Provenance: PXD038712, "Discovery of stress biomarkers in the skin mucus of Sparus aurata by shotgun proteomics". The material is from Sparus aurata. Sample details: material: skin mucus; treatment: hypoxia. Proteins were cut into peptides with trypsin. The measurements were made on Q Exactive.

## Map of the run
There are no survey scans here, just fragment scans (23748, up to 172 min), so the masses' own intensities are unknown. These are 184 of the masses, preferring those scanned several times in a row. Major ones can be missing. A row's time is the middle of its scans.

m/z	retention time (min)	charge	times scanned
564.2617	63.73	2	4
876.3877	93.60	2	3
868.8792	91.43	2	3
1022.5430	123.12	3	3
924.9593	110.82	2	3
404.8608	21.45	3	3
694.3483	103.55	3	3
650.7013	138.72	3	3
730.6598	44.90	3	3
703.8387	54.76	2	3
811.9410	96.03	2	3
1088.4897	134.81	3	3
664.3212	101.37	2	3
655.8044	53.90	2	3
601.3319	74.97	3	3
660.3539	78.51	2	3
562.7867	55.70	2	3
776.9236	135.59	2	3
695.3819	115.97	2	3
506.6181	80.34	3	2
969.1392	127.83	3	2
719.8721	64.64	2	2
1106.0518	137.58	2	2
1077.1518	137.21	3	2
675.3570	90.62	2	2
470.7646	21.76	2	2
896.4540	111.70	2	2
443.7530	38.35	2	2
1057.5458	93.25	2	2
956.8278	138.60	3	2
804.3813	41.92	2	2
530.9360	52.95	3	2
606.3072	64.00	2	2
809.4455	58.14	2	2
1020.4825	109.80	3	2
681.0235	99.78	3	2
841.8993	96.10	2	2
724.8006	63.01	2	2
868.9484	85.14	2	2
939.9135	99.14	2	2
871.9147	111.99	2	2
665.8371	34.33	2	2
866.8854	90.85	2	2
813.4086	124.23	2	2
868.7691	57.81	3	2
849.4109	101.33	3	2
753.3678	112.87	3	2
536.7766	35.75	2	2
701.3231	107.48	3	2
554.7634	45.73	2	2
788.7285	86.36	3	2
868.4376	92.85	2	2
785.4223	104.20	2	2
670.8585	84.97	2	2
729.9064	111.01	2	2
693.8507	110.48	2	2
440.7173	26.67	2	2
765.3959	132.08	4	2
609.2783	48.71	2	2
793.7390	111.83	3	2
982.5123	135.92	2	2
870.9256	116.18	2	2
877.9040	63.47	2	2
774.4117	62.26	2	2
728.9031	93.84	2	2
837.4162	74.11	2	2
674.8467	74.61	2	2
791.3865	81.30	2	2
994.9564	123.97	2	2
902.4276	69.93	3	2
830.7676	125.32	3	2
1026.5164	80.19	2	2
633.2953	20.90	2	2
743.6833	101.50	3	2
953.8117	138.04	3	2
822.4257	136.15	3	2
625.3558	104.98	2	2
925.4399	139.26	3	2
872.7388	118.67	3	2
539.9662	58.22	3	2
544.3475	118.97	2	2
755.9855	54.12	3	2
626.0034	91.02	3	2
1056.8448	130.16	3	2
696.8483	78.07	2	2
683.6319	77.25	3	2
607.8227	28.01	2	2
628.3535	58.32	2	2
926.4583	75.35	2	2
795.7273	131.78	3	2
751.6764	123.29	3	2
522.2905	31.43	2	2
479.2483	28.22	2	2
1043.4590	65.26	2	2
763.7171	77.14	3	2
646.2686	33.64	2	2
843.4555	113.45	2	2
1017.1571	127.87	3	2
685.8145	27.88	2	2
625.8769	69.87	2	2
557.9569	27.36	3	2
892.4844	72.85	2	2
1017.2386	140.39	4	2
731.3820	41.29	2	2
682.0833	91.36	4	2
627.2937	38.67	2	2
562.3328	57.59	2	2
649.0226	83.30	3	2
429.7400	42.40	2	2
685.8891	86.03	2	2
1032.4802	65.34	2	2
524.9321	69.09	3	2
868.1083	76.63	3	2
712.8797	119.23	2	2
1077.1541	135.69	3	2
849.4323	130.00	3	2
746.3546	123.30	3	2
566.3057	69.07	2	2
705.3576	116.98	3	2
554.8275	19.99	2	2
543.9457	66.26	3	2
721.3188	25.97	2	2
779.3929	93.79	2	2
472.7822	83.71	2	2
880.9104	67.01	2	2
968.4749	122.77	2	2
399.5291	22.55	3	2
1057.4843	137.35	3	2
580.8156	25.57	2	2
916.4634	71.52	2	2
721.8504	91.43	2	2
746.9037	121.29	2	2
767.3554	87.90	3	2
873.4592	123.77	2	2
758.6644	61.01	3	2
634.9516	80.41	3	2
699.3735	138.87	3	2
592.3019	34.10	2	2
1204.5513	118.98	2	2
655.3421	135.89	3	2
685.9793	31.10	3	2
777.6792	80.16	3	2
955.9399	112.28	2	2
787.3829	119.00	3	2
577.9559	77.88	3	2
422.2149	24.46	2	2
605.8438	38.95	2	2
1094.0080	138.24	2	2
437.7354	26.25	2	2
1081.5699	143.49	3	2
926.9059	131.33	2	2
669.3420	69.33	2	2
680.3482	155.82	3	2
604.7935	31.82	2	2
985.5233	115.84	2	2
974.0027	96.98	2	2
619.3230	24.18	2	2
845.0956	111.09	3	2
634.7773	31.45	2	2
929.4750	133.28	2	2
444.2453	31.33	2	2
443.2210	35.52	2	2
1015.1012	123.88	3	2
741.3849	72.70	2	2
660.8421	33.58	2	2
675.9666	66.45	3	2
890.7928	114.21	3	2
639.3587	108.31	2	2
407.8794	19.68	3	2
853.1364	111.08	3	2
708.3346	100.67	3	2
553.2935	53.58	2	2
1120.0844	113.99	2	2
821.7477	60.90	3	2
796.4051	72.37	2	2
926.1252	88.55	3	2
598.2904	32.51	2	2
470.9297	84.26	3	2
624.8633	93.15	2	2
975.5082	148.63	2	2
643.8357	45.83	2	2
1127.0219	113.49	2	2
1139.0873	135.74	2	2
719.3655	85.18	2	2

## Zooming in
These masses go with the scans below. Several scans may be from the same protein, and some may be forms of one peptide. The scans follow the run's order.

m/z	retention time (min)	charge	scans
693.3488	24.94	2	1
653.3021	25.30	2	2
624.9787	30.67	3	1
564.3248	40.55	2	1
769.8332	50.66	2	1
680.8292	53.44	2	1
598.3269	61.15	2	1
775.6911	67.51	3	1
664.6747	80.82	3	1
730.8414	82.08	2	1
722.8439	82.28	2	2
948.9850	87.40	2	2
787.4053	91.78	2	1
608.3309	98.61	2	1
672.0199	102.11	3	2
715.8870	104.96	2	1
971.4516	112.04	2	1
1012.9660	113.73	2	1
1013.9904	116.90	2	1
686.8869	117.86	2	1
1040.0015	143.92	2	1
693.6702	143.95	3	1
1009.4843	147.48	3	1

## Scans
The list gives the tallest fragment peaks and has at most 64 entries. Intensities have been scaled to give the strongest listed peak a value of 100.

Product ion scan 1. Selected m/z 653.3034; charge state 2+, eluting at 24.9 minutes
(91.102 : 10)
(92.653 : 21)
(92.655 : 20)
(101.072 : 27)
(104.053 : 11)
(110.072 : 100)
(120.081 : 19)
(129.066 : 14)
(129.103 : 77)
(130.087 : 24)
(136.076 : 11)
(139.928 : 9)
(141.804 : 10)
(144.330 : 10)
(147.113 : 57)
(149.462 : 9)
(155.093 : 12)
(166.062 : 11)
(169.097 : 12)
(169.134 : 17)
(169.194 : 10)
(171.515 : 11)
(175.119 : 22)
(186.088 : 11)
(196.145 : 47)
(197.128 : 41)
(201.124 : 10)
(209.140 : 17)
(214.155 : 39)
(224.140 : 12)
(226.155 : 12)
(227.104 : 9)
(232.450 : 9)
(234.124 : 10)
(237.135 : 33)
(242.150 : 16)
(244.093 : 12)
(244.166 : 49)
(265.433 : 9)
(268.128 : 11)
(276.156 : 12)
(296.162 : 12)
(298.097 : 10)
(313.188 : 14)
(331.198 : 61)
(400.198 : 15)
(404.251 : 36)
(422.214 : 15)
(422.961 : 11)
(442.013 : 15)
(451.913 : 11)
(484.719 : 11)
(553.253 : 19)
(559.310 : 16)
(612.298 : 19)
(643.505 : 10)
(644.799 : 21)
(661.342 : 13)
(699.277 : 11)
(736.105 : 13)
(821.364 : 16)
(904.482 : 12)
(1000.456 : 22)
Match: QLAGDDM(+15.99)EVSPK, probability 0.99
From: Calpain small subunit 1-like (LOC115569860, A0A671TVS1)
Annotated peaks: 101.072 a1, 104.053 immonium M, 129.103 y1-H2O, 130.087 y1-NH3, 147.113 y1, 214.155 a2, 224.140 b2-H2O, 226.155 y2-H2O, 242.150 b2, 244.093 internal AGD, 244.166 y2, 296.162 b3-NH3, 313.188 b3, 331.198 y3, 559.310 y5, 1000.456 y10-CH4SO

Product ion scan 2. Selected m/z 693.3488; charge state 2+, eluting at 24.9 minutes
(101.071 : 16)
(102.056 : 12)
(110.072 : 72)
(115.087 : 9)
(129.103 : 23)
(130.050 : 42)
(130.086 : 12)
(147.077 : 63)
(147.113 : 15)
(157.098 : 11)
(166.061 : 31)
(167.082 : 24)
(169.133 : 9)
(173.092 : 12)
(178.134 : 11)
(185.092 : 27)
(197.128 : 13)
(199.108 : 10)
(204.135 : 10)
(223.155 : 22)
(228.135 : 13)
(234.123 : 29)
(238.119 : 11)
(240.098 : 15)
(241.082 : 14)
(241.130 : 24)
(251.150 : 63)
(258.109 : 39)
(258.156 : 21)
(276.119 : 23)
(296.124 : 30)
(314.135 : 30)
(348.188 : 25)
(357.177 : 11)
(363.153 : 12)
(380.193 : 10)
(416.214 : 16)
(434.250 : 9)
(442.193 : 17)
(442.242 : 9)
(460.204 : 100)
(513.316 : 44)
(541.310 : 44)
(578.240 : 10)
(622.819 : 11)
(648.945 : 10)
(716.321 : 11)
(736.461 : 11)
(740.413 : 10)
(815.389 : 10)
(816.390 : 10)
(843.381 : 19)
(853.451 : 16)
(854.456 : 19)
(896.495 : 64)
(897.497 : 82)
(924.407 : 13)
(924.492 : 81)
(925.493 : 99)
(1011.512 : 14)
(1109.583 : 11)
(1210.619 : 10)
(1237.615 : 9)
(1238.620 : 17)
Match: ATTTPVVANDPDGK, probability 0.90
From: Kinetochore associated 1 (KNTC1, A0A671UDC5)
Annotated peaks: 129.103 y1-H2O, 130.086 y1-NH3, 147.113 y1, 173.092 b2, 204.135 y2, 357.177 b4-H2O, 416.214 y4, 716.321 y7, 815.389 y8, 816.390 y8 isotope, 1011.512 y10

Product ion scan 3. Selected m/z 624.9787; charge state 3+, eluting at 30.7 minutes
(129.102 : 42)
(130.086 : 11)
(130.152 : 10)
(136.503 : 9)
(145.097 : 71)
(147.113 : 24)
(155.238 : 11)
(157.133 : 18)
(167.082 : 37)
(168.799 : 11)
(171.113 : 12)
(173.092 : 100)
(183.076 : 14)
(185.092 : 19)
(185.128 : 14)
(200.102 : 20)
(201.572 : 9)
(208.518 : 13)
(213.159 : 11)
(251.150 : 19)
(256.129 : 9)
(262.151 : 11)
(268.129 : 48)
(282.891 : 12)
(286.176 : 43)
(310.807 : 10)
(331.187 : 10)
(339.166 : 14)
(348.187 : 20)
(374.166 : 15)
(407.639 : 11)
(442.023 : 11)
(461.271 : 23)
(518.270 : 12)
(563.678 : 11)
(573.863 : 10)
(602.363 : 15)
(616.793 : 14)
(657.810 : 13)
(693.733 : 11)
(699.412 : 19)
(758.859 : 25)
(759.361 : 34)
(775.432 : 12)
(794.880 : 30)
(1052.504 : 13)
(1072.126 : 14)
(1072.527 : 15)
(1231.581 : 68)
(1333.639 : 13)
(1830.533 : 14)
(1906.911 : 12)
Match: TAIAPSTPDDEKADISNK, probability 0.90
From: Scinderin like b (scinlb, A0A671XSP4)
Annotated peaks: 129.102 y1-H2O, 130.086 y1-NH3, 145.097 a2, 147.113 y1, 173.092 b2, 256.129 internal APS, 286.176 b3, 348.187 y3, 461.271 y4, 657.810 y12-H2O(2+), 758.859 y14(2+), 759.361 y14(2+) isotope, 775.432 y7, 1231.581 y11

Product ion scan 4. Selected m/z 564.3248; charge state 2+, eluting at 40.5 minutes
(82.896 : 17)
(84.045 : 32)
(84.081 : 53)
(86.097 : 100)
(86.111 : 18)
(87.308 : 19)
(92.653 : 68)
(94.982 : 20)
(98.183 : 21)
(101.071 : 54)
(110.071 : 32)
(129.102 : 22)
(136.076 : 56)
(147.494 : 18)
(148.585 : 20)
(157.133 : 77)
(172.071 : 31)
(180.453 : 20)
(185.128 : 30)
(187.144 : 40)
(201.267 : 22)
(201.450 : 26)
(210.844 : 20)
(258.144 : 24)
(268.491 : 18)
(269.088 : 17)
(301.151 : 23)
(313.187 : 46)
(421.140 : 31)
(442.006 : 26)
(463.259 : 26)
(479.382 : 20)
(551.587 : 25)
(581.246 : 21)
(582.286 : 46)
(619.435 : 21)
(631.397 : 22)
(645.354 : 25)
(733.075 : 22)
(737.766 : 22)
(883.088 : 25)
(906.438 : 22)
Match: AIQAVAEGLQK, probability 0.90
From: RAC-alpha serine/threonine-protein kinase (AKT1, A0A671XJ74)
Annotated peaks: 84.045 immonium E-H2O, 84.081 immonium K-NH3, 86.097 immonium L/I, 101.071 immonium Q, 129.102 y1-H2O, 157.133 a2, 185.128 b2, 258.144 y2-NH3, 313.187 b3, 463.259 y9-H2O(2+), 645.354 y6

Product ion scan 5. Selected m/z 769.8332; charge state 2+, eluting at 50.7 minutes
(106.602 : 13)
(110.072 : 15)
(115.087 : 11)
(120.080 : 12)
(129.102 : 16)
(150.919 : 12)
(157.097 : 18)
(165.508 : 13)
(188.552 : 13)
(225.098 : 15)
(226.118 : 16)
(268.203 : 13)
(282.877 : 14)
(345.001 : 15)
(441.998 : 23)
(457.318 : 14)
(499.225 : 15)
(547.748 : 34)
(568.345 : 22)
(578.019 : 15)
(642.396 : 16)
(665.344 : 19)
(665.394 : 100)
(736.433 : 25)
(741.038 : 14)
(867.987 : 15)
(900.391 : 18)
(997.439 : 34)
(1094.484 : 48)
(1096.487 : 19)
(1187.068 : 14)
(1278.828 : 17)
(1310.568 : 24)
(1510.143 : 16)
Match: MPSEPPSYC(+57.02)DVTR, probability 0.90
From: Thioredoxin-interacting protein (TXNIP, A0A671WEV4)
Annotated peaks: 499.225 y8(2+), 547.748 y9(2+), 900.391 y7, 997.439 y8, 1094.484 y9, 1310.568 y11

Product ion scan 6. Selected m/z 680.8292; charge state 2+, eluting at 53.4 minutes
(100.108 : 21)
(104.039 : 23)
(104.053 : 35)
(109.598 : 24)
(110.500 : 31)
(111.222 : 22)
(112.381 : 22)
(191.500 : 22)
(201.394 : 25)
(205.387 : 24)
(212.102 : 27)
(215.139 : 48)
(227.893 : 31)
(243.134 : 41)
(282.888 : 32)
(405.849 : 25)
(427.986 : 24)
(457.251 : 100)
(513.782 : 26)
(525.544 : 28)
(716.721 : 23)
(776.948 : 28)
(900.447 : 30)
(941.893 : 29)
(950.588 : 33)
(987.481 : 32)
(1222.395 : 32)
Match: ELMSGGTLDPQGR, probability 0.90
From: Complement component 5 (c5, A0A671TKG8)
Annotated peaks: 104.053 immonium M, 215.139 a2, 243.134 b2, 457.251 y4, 900.447 y9, 987.481 y10

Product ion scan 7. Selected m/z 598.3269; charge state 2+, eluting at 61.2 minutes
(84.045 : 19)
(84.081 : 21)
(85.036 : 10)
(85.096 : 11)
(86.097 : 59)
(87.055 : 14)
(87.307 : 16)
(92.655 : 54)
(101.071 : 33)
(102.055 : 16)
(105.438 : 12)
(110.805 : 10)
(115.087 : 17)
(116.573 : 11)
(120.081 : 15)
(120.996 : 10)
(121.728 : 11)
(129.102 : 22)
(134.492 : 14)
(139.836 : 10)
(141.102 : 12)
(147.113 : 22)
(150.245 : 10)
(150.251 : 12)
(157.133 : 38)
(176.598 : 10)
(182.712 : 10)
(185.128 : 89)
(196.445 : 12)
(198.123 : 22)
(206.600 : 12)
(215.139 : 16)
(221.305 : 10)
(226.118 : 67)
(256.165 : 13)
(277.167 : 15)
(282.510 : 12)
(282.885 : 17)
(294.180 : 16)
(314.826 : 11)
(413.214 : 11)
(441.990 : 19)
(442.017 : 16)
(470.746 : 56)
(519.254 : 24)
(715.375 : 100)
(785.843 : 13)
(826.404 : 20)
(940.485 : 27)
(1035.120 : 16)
Match: LAAPQPVEGWK, probability 0.99
From: Carboxylesterase type B domain-containing protein (A0A671U713)
Annotated peaks: 84.045 immonium E-H2O, 84.081 immonium K-NH3, 86.097 immonium L/I, 101.071 immonium Q, 102.055 immonium E, 129.102 y1-H2O, 147.113 y1, 157.133 a2, 185.128 b2, 198.123 internal PQ-CO, 226.118 internal PQ, 256.165 b3, 413.214 y7-H2O(2+), 470.746 y8(2+), 519.254 y4, 715.375 y6, 826.404 y7-NH3, 940.485 y8

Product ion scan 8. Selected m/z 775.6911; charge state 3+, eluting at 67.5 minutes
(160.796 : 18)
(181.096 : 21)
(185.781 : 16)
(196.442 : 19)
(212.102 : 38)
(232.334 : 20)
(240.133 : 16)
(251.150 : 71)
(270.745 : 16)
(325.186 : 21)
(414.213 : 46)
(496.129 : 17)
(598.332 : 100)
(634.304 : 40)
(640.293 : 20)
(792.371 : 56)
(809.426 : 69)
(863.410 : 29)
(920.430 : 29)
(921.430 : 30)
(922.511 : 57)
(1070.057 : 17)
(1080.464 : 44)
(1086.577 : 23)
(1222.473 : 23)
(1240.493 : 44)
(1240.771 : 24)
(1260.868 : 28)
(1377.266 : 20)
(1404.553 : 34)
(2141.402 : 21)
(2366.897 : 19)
Match: IHYIAPNIYC(+57.02)C(+57.02)GAGTAADTEK, probability 0.99
From: Proteasome subunit beta (LOC115579010, A0A671XE49)
Annotated peaks: 212.102 internal PN, 251.150 b2, 325.186 internal PNI, 414.213 b3, 598.332 b5, 634.304 y6, 792.371 y8, 809.426 b7, 863.410 y9, 920.430 y10, 921.430 y10 isotope, 922.511 b8, 1080.464 y11, 1222.473 y12-H2O, 1240.493 y12

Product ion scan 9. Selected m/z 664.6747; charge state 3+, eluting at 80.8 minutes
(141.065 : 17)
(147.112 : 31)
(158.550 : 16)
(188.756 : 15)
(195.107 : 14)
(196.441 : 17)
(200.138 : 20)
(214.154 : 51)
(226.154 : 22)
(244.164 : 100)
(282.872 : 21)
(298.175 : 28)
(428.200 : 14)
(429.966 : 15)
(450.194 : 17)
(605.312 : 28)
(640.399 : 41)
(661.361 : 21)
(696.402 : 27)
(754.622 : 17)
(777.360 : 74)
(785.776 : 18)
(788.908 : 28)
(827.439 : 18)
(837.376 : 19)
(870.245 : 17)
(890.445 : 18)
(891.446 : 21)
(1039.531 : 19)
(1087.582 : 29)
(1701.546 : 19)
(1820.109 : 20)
Match: NLKPVGSMQFLGDEETVK, probability 0.90
From: Phosphoglycerate mutase (pgam1b, A0A671TEY4)
Annotated peaks: 147.112 y1, 200.138 a2, 605.312 y5, 696.402 b7, 777.360 y7, 827.439 b8, 890.445 y8

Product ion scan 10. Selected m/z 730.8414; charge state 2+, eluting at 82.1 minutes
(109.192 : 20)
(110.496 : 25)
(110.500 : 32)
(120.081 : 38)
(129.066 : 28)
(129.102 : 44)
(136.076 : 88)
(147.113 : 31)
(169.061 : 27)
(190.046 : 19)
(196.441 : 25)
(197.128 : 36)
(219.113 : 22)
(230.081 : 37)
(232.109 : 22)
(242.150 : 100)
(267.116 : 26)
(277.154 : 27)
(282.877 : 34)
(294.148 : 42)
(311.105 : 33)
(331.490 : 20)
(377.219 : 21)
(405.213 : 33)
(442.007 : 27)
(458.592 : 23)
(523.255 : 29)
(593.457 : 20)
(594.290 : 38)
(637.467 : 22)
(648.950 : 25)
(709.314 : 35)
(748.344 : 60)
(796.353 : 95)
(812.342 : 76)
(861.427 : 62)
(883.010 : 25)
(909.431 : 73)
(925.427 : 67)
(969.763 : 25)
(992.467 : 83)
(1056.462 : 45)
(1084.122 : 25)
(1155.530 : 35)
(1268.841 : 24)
Match: GALYM(+15.99)ISDASGTMK, probability 0.99
From: Scinderin like b (scinlb, A0A671XSP4)
Annotated peaks: 129.066 b2, 129.102 y1-H2O, 136.076 immonium Y, 147.113 y1, 242.150 b3, 377.219 a4, 405.213 b4, 523.255 y5, 594.290 y6, 709.314 y7, 796.353 y8, 909.431 y9, 992.467 y10-CH4SO, 1056.462 y10, 1155.530 y11-CH4SO

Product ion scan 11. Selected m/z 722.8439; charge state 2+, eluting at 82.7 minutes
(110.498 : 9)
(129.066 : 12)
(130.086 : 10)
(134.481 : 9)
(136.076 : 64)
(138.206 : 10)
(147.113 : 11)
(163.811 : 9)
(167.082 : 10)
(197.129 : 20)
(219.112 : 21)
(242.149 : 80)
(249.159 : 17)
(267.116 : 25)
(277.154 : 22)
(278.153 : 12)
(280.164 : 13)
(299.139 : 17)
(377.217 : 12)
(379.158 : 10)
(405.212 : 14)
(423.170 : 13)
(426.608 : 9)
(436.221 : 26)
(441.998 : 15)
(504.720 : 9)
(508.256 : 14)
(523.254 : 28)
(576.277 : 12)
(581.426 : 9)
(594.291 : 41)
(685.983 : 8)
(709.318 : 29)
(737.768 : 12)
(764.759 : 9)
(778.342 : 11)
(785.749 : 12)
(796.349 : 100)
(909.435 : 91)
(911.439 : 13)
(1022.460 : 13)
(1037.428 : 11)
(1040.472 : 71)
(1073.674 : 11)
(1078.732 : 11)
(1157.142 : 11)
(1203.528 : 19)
Relative to scan 10, this peptide measures about 16.00 Da lighter. The peaks in common include scan 10's b3, b4, y1, y5, y6, y7, y8 and y9. Shifted by that mass: that scan's y10 to 1040.472.
Match: GALYMISDASGTMK, probability 0.99
From: Scinderin like b (scinlb, A0A671XSP4)
Annotated peaks: 129.066 b2, 130.086 y1-NH3, 136.076 immonium Y, 147.113 y1, 242.149 b3, 249.159 internal LY-CO, 277.154 internal LY, 278.153 y2, 377.217 a4, 405.212 b4, 436.221 y4, 523.254 y5, 576.277 y6-H2O, 594.291 y6, 709.318 y7, 778.342 y8-H2O, 796.349 y8, 909.435 y9, 1022.460 y10-H2O, 1040.472 y10, 1203.528 y11

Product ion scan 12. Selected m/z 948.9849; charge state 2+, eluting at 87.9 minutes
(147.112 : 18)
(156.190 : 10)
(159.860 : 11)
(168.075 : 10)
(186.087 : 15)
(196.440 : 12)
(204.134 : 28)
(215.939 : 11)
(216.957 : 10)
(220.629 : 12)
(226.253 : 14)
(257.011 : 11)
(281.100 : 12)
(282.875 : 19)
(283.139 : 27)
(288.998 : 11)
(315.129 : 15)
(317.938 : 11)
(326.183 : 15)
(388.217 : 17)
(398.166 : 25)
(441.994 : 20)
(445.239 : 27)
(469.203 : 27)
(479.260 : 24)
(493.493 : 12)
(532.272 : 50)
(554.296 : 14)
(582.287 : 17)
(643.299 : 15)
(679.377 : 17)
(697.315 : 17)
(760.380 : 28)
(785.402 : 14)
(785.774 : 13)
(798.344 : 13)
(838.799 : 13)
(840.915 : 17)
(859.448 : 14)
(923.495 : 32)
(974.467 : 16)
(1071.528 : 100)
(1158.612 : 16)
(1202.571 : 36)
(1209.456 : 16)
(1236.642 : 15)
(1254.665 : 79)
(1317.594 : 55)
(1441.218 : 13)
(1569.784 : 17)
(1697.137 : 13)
Match: VTQGQEPPHLMSLFQGK, probability 0.85 / anything else, probability 0.15
From: Scinderin like b (scinlb, A0A671XSP4)
Annotated peaks: 147.112 y1, 204.134 y2, 315.129 internal GQE, 479.260 y4, 643.299 b6, 679.377 y6, 923.495 y8, 974.467 b9, 1236.642 y11-H2O, 1254.665 y11

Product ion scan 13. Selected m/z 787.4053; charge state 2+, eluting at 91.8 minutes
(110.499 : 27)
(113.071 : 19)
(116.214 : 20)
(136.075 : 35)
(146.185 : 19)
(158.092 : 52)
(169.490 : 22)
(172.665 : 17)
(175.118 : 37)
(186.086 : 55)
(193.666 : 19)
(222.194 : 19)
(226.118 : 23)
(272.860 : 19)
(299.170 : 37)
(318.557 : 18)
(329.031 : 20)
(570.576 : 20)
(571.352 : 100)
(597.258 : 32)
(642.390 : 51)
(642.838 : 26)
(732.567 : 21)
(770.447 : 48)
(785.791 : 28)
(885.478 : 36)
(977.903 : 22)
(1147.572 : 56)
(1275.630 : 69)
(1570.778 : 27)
Match: NALGADFDQAPSLVR, probability 0.99
From: Complement component 5 (c5, A0A671TKG8)
Annotated peaks: 158.092 a2, 175.118 y1, 186.086 b2, 299.170 b3, 571.352 y5, 642.390 y6, 770.447 y7, 885.478 y8, 1147.572 y10, 1275.630 y12

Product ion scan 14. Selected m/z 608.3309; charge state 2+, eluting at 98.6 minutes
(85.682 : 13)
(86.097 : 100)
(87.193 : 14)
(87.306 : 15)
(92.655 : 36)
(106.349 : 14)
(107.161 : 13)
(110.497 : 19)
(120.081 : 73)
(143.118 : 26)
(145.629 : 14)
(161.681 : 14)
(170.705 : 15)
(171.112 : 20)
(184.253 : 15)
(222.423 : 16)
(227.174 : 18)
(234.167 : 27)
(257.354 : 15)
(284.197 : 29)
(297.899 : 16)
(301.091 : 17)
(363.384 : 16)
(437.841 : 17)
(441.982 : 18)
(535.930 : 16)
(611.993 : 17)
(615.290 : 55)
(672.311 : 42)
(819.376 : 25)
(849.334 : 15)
Match: GILLFGPPGC(+57.02)GK, probability 0.90
From: Vesicle-fusing ATPase (NSF, A0A671XK59)
Annotated peaks: 86.097 immonium L/I, 120.081 immonium F, 143.118 a2, 171.112 b2, 227.174 internal IL, 284.197 b3, 615.290 y6, 672.311 y7, 819.376 y8

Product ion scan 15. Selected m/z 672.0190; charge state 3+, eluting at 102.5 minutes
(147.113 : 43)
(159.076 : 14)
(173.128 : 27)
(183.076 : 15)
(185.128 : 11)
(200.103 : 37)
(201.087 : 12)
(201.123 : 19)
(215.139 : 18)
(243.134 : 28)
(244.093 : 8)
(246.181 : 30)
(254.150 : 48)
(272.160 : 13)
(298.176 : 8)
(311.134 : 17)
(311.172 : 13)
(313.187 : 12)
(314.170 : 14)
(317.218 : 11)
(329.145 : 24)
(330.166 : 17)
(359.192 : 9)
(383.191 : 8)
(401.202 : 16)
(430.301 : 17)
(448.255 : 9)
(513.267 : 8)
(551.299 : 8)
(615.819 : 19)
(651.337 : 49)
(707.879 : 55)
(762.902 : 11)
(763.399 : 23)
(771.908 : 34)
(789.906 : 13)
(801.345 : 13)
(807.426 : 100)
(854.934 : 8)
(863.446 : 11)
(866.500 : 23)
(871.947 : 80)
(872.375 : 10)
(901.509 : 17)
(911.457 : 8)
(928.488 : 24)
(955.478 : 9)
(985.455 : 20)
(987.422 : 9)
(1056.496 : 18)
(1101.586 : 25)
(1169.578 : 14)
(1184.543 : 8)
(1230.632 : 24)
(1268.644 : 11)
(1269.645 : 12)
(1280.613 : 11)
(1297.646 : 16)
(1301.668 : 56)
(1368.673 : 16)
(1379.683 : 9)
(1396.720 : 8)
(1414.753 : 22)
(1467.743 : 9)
Match: ASLEAQIAEAEERGELAVK, probability 0.99
From: Keratin 4 (LOC115583917, A0A671XAX9) (or a close relative)
Annotated peaks: 147.113 y1, 159.076 b2, 173.128 internal SL-CO, 183.076 internal EA-H2O, 185.128 internal IA, 200.103 internal AQ, 201.087 internal EA, 201.123 internal SL, 215.139 internal LE-CO, 243.134 internal LE, 246.181 y2, 254.150 b3-H2O, 272.160 b3, 311.134 internal EAQ-H2O, 313.187 internal AQI, 314.170 internal LEA, 317.218 y3, 329.145 internal EAQ, 330.166 internal SLE, 383.191 b4-H2O, 401.202 b4, 430.301 y4, 551.299 y10(2+), 615.819 y11(2+), 651.337 y12(2+), 707.879 y13(2+), 762.902 y14-H2O(2+), 763.399 y14-NH3(2+), 771.908 y14(2+), 807.426 y15(2+), 871.947 y16(2+), 901.509 y8, 928.488 y17(2+), 1101.586 y10, 1230.632 y11, 1301.668 y12, 1414.753 y13

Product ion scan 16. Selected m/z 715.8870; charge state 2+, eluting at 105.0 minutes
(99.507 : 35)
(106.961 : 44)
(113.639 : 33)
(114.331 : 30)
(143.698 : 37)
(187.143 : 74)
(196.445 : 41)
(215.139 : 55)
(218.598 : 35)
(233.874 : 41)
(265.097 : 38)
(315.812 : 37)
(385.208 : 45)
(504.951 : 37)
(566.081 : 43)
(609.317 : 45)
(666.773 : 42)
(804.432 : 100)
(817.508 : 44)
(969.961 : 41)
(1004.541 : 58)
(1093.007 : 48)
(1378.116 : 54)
Match: TLPDSLTTWQIR, probability 0.90
From: Complement component 5 (c5, A0A671TKG8)
Annotated peaks: 187.143 a2, 215.139 b2, 609.317 b6-H2O, 804.432 y6, 1004.541 y8

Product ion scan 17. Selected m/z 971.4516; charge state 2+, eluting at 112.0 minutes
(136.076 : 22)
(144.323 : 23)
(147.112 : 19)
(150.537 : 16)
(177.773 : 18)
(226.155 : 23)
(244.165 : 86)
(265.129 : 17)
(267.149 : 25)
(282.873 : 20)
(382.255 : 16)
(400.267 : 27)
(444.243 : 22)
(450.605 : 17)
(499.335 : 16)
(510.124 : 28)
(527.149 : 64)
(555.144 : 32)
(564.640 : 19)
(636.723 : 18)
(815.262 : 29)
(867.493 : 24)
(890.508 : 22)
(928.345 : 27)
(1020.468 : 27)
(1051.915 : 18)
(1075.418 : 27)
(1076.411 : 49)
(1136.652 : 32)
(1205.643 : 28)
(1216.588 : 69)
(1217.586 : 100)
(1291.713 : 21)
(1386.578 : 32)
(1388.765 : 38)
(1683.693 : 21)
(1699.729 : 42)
Match: C(+57.02)C(+57.02)N(-17.03)HPYLFPAAAIEAPK, probability 0.40 / anything else, probability 0.60
From: Chromodomain helicase DNA binding protein 4a (CHD4, A0A671W9K3), if the peptide is right
Annotated peaks: 136.076 immonium Y, 147.112 y1, 226.155 y2-H2O, 244.165 y2, 444.243 y4, 527.149 a4, 555.144 b4, 815.262 b6, 867.493 y9, 928.345 b7, 1075.418 b8

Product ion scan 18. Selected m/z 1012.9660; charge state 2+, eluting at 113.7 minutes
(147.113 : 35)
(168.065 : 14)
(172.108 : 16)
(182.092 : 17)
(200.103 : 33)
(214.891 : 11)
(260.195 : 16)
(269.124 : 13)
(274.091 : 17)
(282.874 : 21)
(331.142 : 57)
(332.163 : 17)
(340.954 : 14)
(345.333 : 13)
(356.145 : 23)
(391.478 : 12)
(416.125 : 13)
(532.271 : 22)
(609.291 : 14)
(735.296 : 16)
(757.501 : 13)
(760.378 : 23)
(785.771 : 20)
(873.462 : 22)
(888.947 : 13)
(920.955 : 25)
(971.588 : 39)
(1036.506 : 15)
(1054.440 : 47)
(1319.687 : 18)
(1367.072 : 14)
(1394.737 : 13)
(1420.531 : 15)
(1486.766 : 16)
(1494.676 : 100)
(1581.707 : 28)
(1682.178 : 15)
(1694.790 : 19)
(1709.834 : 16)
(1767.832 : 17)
Match: QAMLSPEECYILDNGVDK, probability 0.90
From: Scinderin like b (scinlb, A0A671XSP4)
Annotated peaks: 147.113 y1, 172.108 a2, 182.092 b2-H2O, 200.103 b2, 331.142 b3, 332.163 internal MLS, 356.145 internal PEE, 532.271 y5, 735.296 internal PEECYI, 760.378 y7, 873.462 y8, 1494.676 y13, 1581.707 y14, 1694.790 y15

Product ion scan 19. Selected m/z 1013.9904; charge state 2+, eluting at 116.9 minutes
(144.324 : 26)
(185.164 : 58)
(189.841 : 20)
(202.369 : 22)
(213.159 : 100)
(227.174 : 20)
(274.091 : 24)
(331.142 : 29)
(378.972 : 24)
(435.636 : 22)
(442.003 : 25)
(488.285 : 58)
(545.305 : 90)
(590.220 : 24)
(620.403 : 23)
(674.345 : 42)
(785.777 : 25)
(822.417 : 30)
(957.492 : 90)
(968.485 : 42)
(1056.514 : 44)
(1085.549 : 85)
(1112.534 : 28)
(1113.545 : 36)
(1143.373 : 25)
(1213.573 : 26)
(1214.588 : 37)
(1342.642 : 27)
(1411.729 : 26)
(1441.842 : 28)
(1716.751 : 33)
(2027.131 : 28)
Match: IVVGSDDQTGSFFEGPPFK, probability 0.90
From: WD repeat domain 1 (WDR1, A0A671UFW9)
Annotated peaks: 185.164 a2, 213.159 b2, 488.285 y4, 545.305 y5, 674.345 y6, 968.485 y8, 1112.534 y10, 1113.545 y10 isotope, 1213.573 y11, 1716.751 b17-NH3

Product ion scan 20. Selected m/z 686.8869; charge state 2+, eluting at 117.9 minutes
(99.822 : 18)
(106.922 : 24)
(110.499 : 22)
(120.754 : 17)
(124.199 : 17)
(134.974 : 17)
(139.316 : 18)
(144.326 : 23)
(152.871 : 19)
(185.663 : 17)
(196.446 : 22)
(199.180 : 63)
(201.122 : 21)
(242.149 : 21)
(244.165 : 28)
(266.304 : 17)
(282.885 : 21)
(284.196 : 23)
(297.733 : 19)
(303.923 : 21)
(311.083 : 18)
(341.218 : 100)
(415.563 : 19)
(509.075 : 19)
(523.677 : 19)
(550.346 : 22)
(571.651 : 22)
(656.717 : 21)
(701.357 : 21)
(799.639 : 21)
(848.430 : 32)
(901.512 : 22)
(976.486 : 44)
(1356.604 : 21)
Match: IGLIQFC(+57.02)LSPPK, probability 0.99
From: T-complex protein 1 subunit delta (CCT4, A0A671TEU4)
Annotated peaks: 244.165 y2, 284.196 b3, 341.218 y3, 701.357 y6, 848.430 y7, 976.486 y8

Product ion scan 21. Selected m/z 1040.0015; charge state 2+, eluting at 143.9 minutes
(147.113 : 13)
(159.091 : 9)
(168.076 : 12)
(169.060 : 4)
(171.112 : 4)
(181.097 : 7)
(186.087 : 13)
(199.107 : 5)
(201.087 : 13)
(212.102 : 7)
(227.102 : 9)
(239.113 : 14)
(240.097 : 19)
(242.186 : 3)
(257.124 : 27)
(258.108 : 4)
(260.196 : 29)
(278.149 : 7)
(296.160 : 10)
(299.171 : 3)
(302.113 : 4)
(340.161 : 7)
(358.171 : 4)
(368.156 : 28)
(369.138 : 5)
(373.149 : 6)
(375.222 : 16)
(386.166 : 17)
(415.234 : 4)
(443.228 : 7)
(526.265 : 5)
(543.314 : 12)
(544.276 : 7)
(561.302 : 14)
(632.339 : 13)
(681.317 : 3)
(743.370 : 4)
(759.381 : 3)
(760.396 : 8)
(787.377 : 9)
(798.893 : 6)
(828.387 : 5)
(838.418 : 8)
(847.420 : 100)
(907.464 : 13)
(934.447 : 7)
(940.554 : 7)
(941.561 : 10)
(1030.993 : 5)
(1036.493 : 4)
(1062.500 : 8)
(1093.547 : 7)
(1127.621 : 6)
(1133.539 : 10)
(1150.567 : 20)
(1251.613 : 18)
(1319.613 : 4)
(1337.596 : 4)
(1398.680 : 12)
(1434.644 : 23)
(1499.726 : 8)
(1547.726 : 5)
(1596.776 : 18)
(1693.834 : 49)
Match: QGAEPPTFTGWFQAWDLK, probability 0.99
From: Scinderin like b (scinlb, A0A671XSP4)
Annotated peaks: 147.113 y1, 159.091 immonium W, 168.076 b2-H2O, 169.060 b2-NH3, 171.112 internal PT-CO, 181.097 internal PT-H2O, 186.087 b2, 199.107 internal PT, 201.087 internal AE, 227.102 internal EP, 239.113 b3-H2O, 240.097 b3-NH3, 242.186 y2-H2O, 257.124 b3, 258.108 internal GAE, 260.196 y2, 278.149 internal PPT-H2O, 296.160 internal PPT, 302.113 internal WD, 358.171 a4, 368.156 b4-H2O, 369.138 b4-NH3, 373.149 internal AWD, 375.222 y3, 386.166 b4, 443.228 internal PPTF, 544.276 y4-NH3, 561.302 y4, 632.339 y5, 681.317 b7, 743.370 y6-NH3, 760.396 y6, 798.893 y13(2+), 828.387 b8, 838.418 y14-H2O(2+), 847.420 y14(2+), 907.464 y7, 1030.993 precursor-H2O(2+), 1093.547 y8, 1133.539 y9-NH3, 1150.567 y9, 1251.613 y10, 1319.613 b12, 1398.680 y11, 1499.726 y12, 1596.776 y13, 1693.834 y14

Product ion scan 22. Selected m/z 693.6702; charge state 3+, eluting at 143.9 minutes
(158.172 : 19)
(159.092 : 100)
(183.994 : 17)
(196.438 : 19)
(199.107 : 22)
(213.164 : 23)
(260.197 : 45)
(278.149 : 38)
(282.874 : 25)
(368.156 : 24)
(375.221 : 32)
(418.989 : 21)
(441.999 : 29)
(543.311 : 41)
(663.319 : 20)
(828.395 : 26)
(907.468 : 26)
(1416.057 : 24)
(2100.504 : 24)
The same neutral mass as scan 21, at another charge and at about the same time. Shared peaks include scan 21's b8, y2, y3 and y7.
Match: QGAEPPTFTGWFQAWDLK, probability 0.60 / anything else, probability 0.40
From: Scinderin like b (scinlb, A0A671XSP4), if the peptide is right
Annotated peaks: 159.092 immonium W, 199.107 internal PT, 260.197 y2, 368.156 b4-H2O, 375.221 y3, 663.319 b7-H2O, 828.395 b8, 907.468 y7

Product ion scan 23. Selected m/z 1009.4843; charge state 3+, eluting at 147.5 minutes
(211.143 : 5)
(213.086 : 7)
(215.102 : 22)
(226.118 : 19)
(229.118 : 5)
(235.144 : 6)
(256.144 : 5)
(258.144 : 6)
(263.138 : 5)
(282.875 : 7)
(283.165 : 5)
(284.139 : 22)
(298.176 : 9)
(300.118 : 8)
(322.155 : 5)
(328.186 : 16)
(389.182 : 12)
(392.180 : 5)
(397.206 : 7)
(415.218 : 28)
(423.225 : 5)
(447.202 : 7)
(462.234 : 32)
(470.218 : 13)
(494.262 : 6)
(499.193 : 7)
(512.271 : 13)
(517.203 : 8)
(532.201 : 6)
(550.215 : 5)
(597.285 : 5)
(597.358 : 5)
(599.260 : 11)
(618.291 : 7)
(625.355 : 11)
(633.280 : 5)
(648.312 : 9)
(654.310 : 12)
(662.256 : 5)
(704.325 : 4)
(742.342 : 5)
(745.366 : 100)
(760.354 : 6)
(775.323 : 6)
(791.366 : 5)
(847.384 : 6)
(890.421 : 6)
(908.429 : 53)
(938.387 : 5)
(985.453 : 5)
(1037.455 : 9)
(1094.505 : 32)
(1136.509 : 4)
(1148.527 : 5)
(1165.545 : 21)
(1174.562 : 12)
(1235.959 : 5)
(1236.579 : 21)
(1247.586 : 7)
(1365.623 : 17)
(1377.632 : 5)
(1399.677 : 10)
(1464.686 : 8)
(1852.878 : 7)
Match: DVISPLPDSYSPQYVEAAWYPWWEK, probability 0.99
From: Valine--tRNA ligase (VARS1, A0A671YKS2)
Annotated peaks: 211.143 internal PL, 213.086 internal PD, 215.102 b2, 226.118 internal PQ, 229.118 internal VE, 235.144 internal YV-CO, 256.144 internal PW-CO, 258.144 y2-H2O, 263.138 internal YV, 284.139 internal PW, 298.176 internal ISP, 300.118 internal PDS, 328.186 b3, 389.182 internal PQY, 392.180 internal YVE, 397.206 b4-H2O, 415.218 b4, 423.225 internal PLPD, 447.202 internal WYP, 462.234 y3, 470.218 internal PWW, 494.262 b5-H2O, 512.271 b5, 550.215 internal PDSYS, 597.358 a6, 599.260 internal PWWE, 625.355 b6, 633.280 internal WYPW, 648.312 y4, 745.366 y5, 890.421 y6-H2O, 908.429 y6, 1094.505 y7, 1148.527 y8-NH3, 1165.545 y8, 1174.562 b11, 1236.579 y9, 1365.623 y10, 1399.677 b13, 1464.686 y11, 1852.878 y14

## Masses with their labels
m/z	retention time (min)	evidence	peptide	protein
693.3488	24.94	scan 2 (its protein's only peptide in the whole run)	ATTTPVVANDPDGK	KNTC1 (rests on one peptide)
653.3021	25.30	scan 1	QLAGDDM(+15.99)EVSPK	Calpain small subunit 1-like (A0A671TVS1)
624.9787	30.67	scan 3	TAIAPSTPDDEKADISNK	scinlb
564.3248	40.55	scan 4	AIQAVAEGLQK	AKT1
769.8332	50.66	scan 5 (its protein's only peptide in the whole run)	MPSEPPSYC(+57.02)DVTR	TXNIP (rests on one peptide)
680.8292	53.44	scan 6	ELMSGGTLDPQGR	Complement component 5 (A0A671TKG8)
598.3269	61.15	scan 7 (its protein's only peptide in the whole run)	LAAPQPVEGWK	Carboxylesterase type B domain-containing protein (A0A671U713) (rests on one peptide)
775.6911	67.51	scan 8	IHYIAPNIYC(+57.02)C(+57.02)GAGTAADTEK	Proteasome subunit beta (A0A671XE49)
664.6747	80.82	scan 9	NLKPVGSMQFLGDEETVK	pgam1b
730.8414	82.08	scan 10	GALYM(+15.99)ISDASGTMK	scinlb
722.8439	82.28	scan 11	GALYMISDASGTMK	scinlb
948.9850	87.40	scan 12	VTQGQEPPHLMSLFQGK	scinlb
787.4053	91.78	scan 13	NALGADFDQAPSLVR	Complement component 5 (A0A671TKG8)
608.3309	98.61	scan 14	GILLFGPPGC(+57.02)GK	NSF
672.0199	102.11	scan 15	ASLEAQIAEAEERGELAVK	Keratin 4 (A0A671XAX9) (or a close relative)
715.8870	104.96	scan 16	TLPDSLTTWQIR	Complement component 5 (A0A671TKG8)
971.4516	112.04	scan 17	C(+57.02)C(+57.02)N(-17.03)HPYLFPAAAIEAPK (only a guess)	CHD4, if the peptide is right
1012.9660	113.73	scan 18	QAMLSPEECYILDNGVDK	scinlb
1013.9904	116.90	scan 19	IVVGSDDQTGSFFEGPPFK	WDR1
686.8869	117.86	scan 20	IGLIQFC(+57.02)LSPPK	CCT4
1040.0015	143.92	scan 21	QGAEPPTFTGWFQAWDLK	scinlb
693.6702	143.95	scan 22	QGAEPPTFTGWFQAWDLK (uncertain)	scinlb, if the peptide is right
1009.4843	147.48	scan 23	DVISPLPDSYSPQYVEAAWYPWWEK	VARS1

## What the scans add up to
- Scans 3, 10, 11, 12, 18 and 21: 5 peptides of Scinderin like b (scinlb, A0A671XSP4). These scans cover residues 233-250, 253-266, 278-295, 481-497 and 700-717 of its 731 residues. Scan 22 may belong here too.
- Scans 6, 13 and 16: 3 peptides of Complement component 5 (c5, A0A671TKG8). These scans cover residues 754-768, 792-803 and 942-954 of its 1691 residues.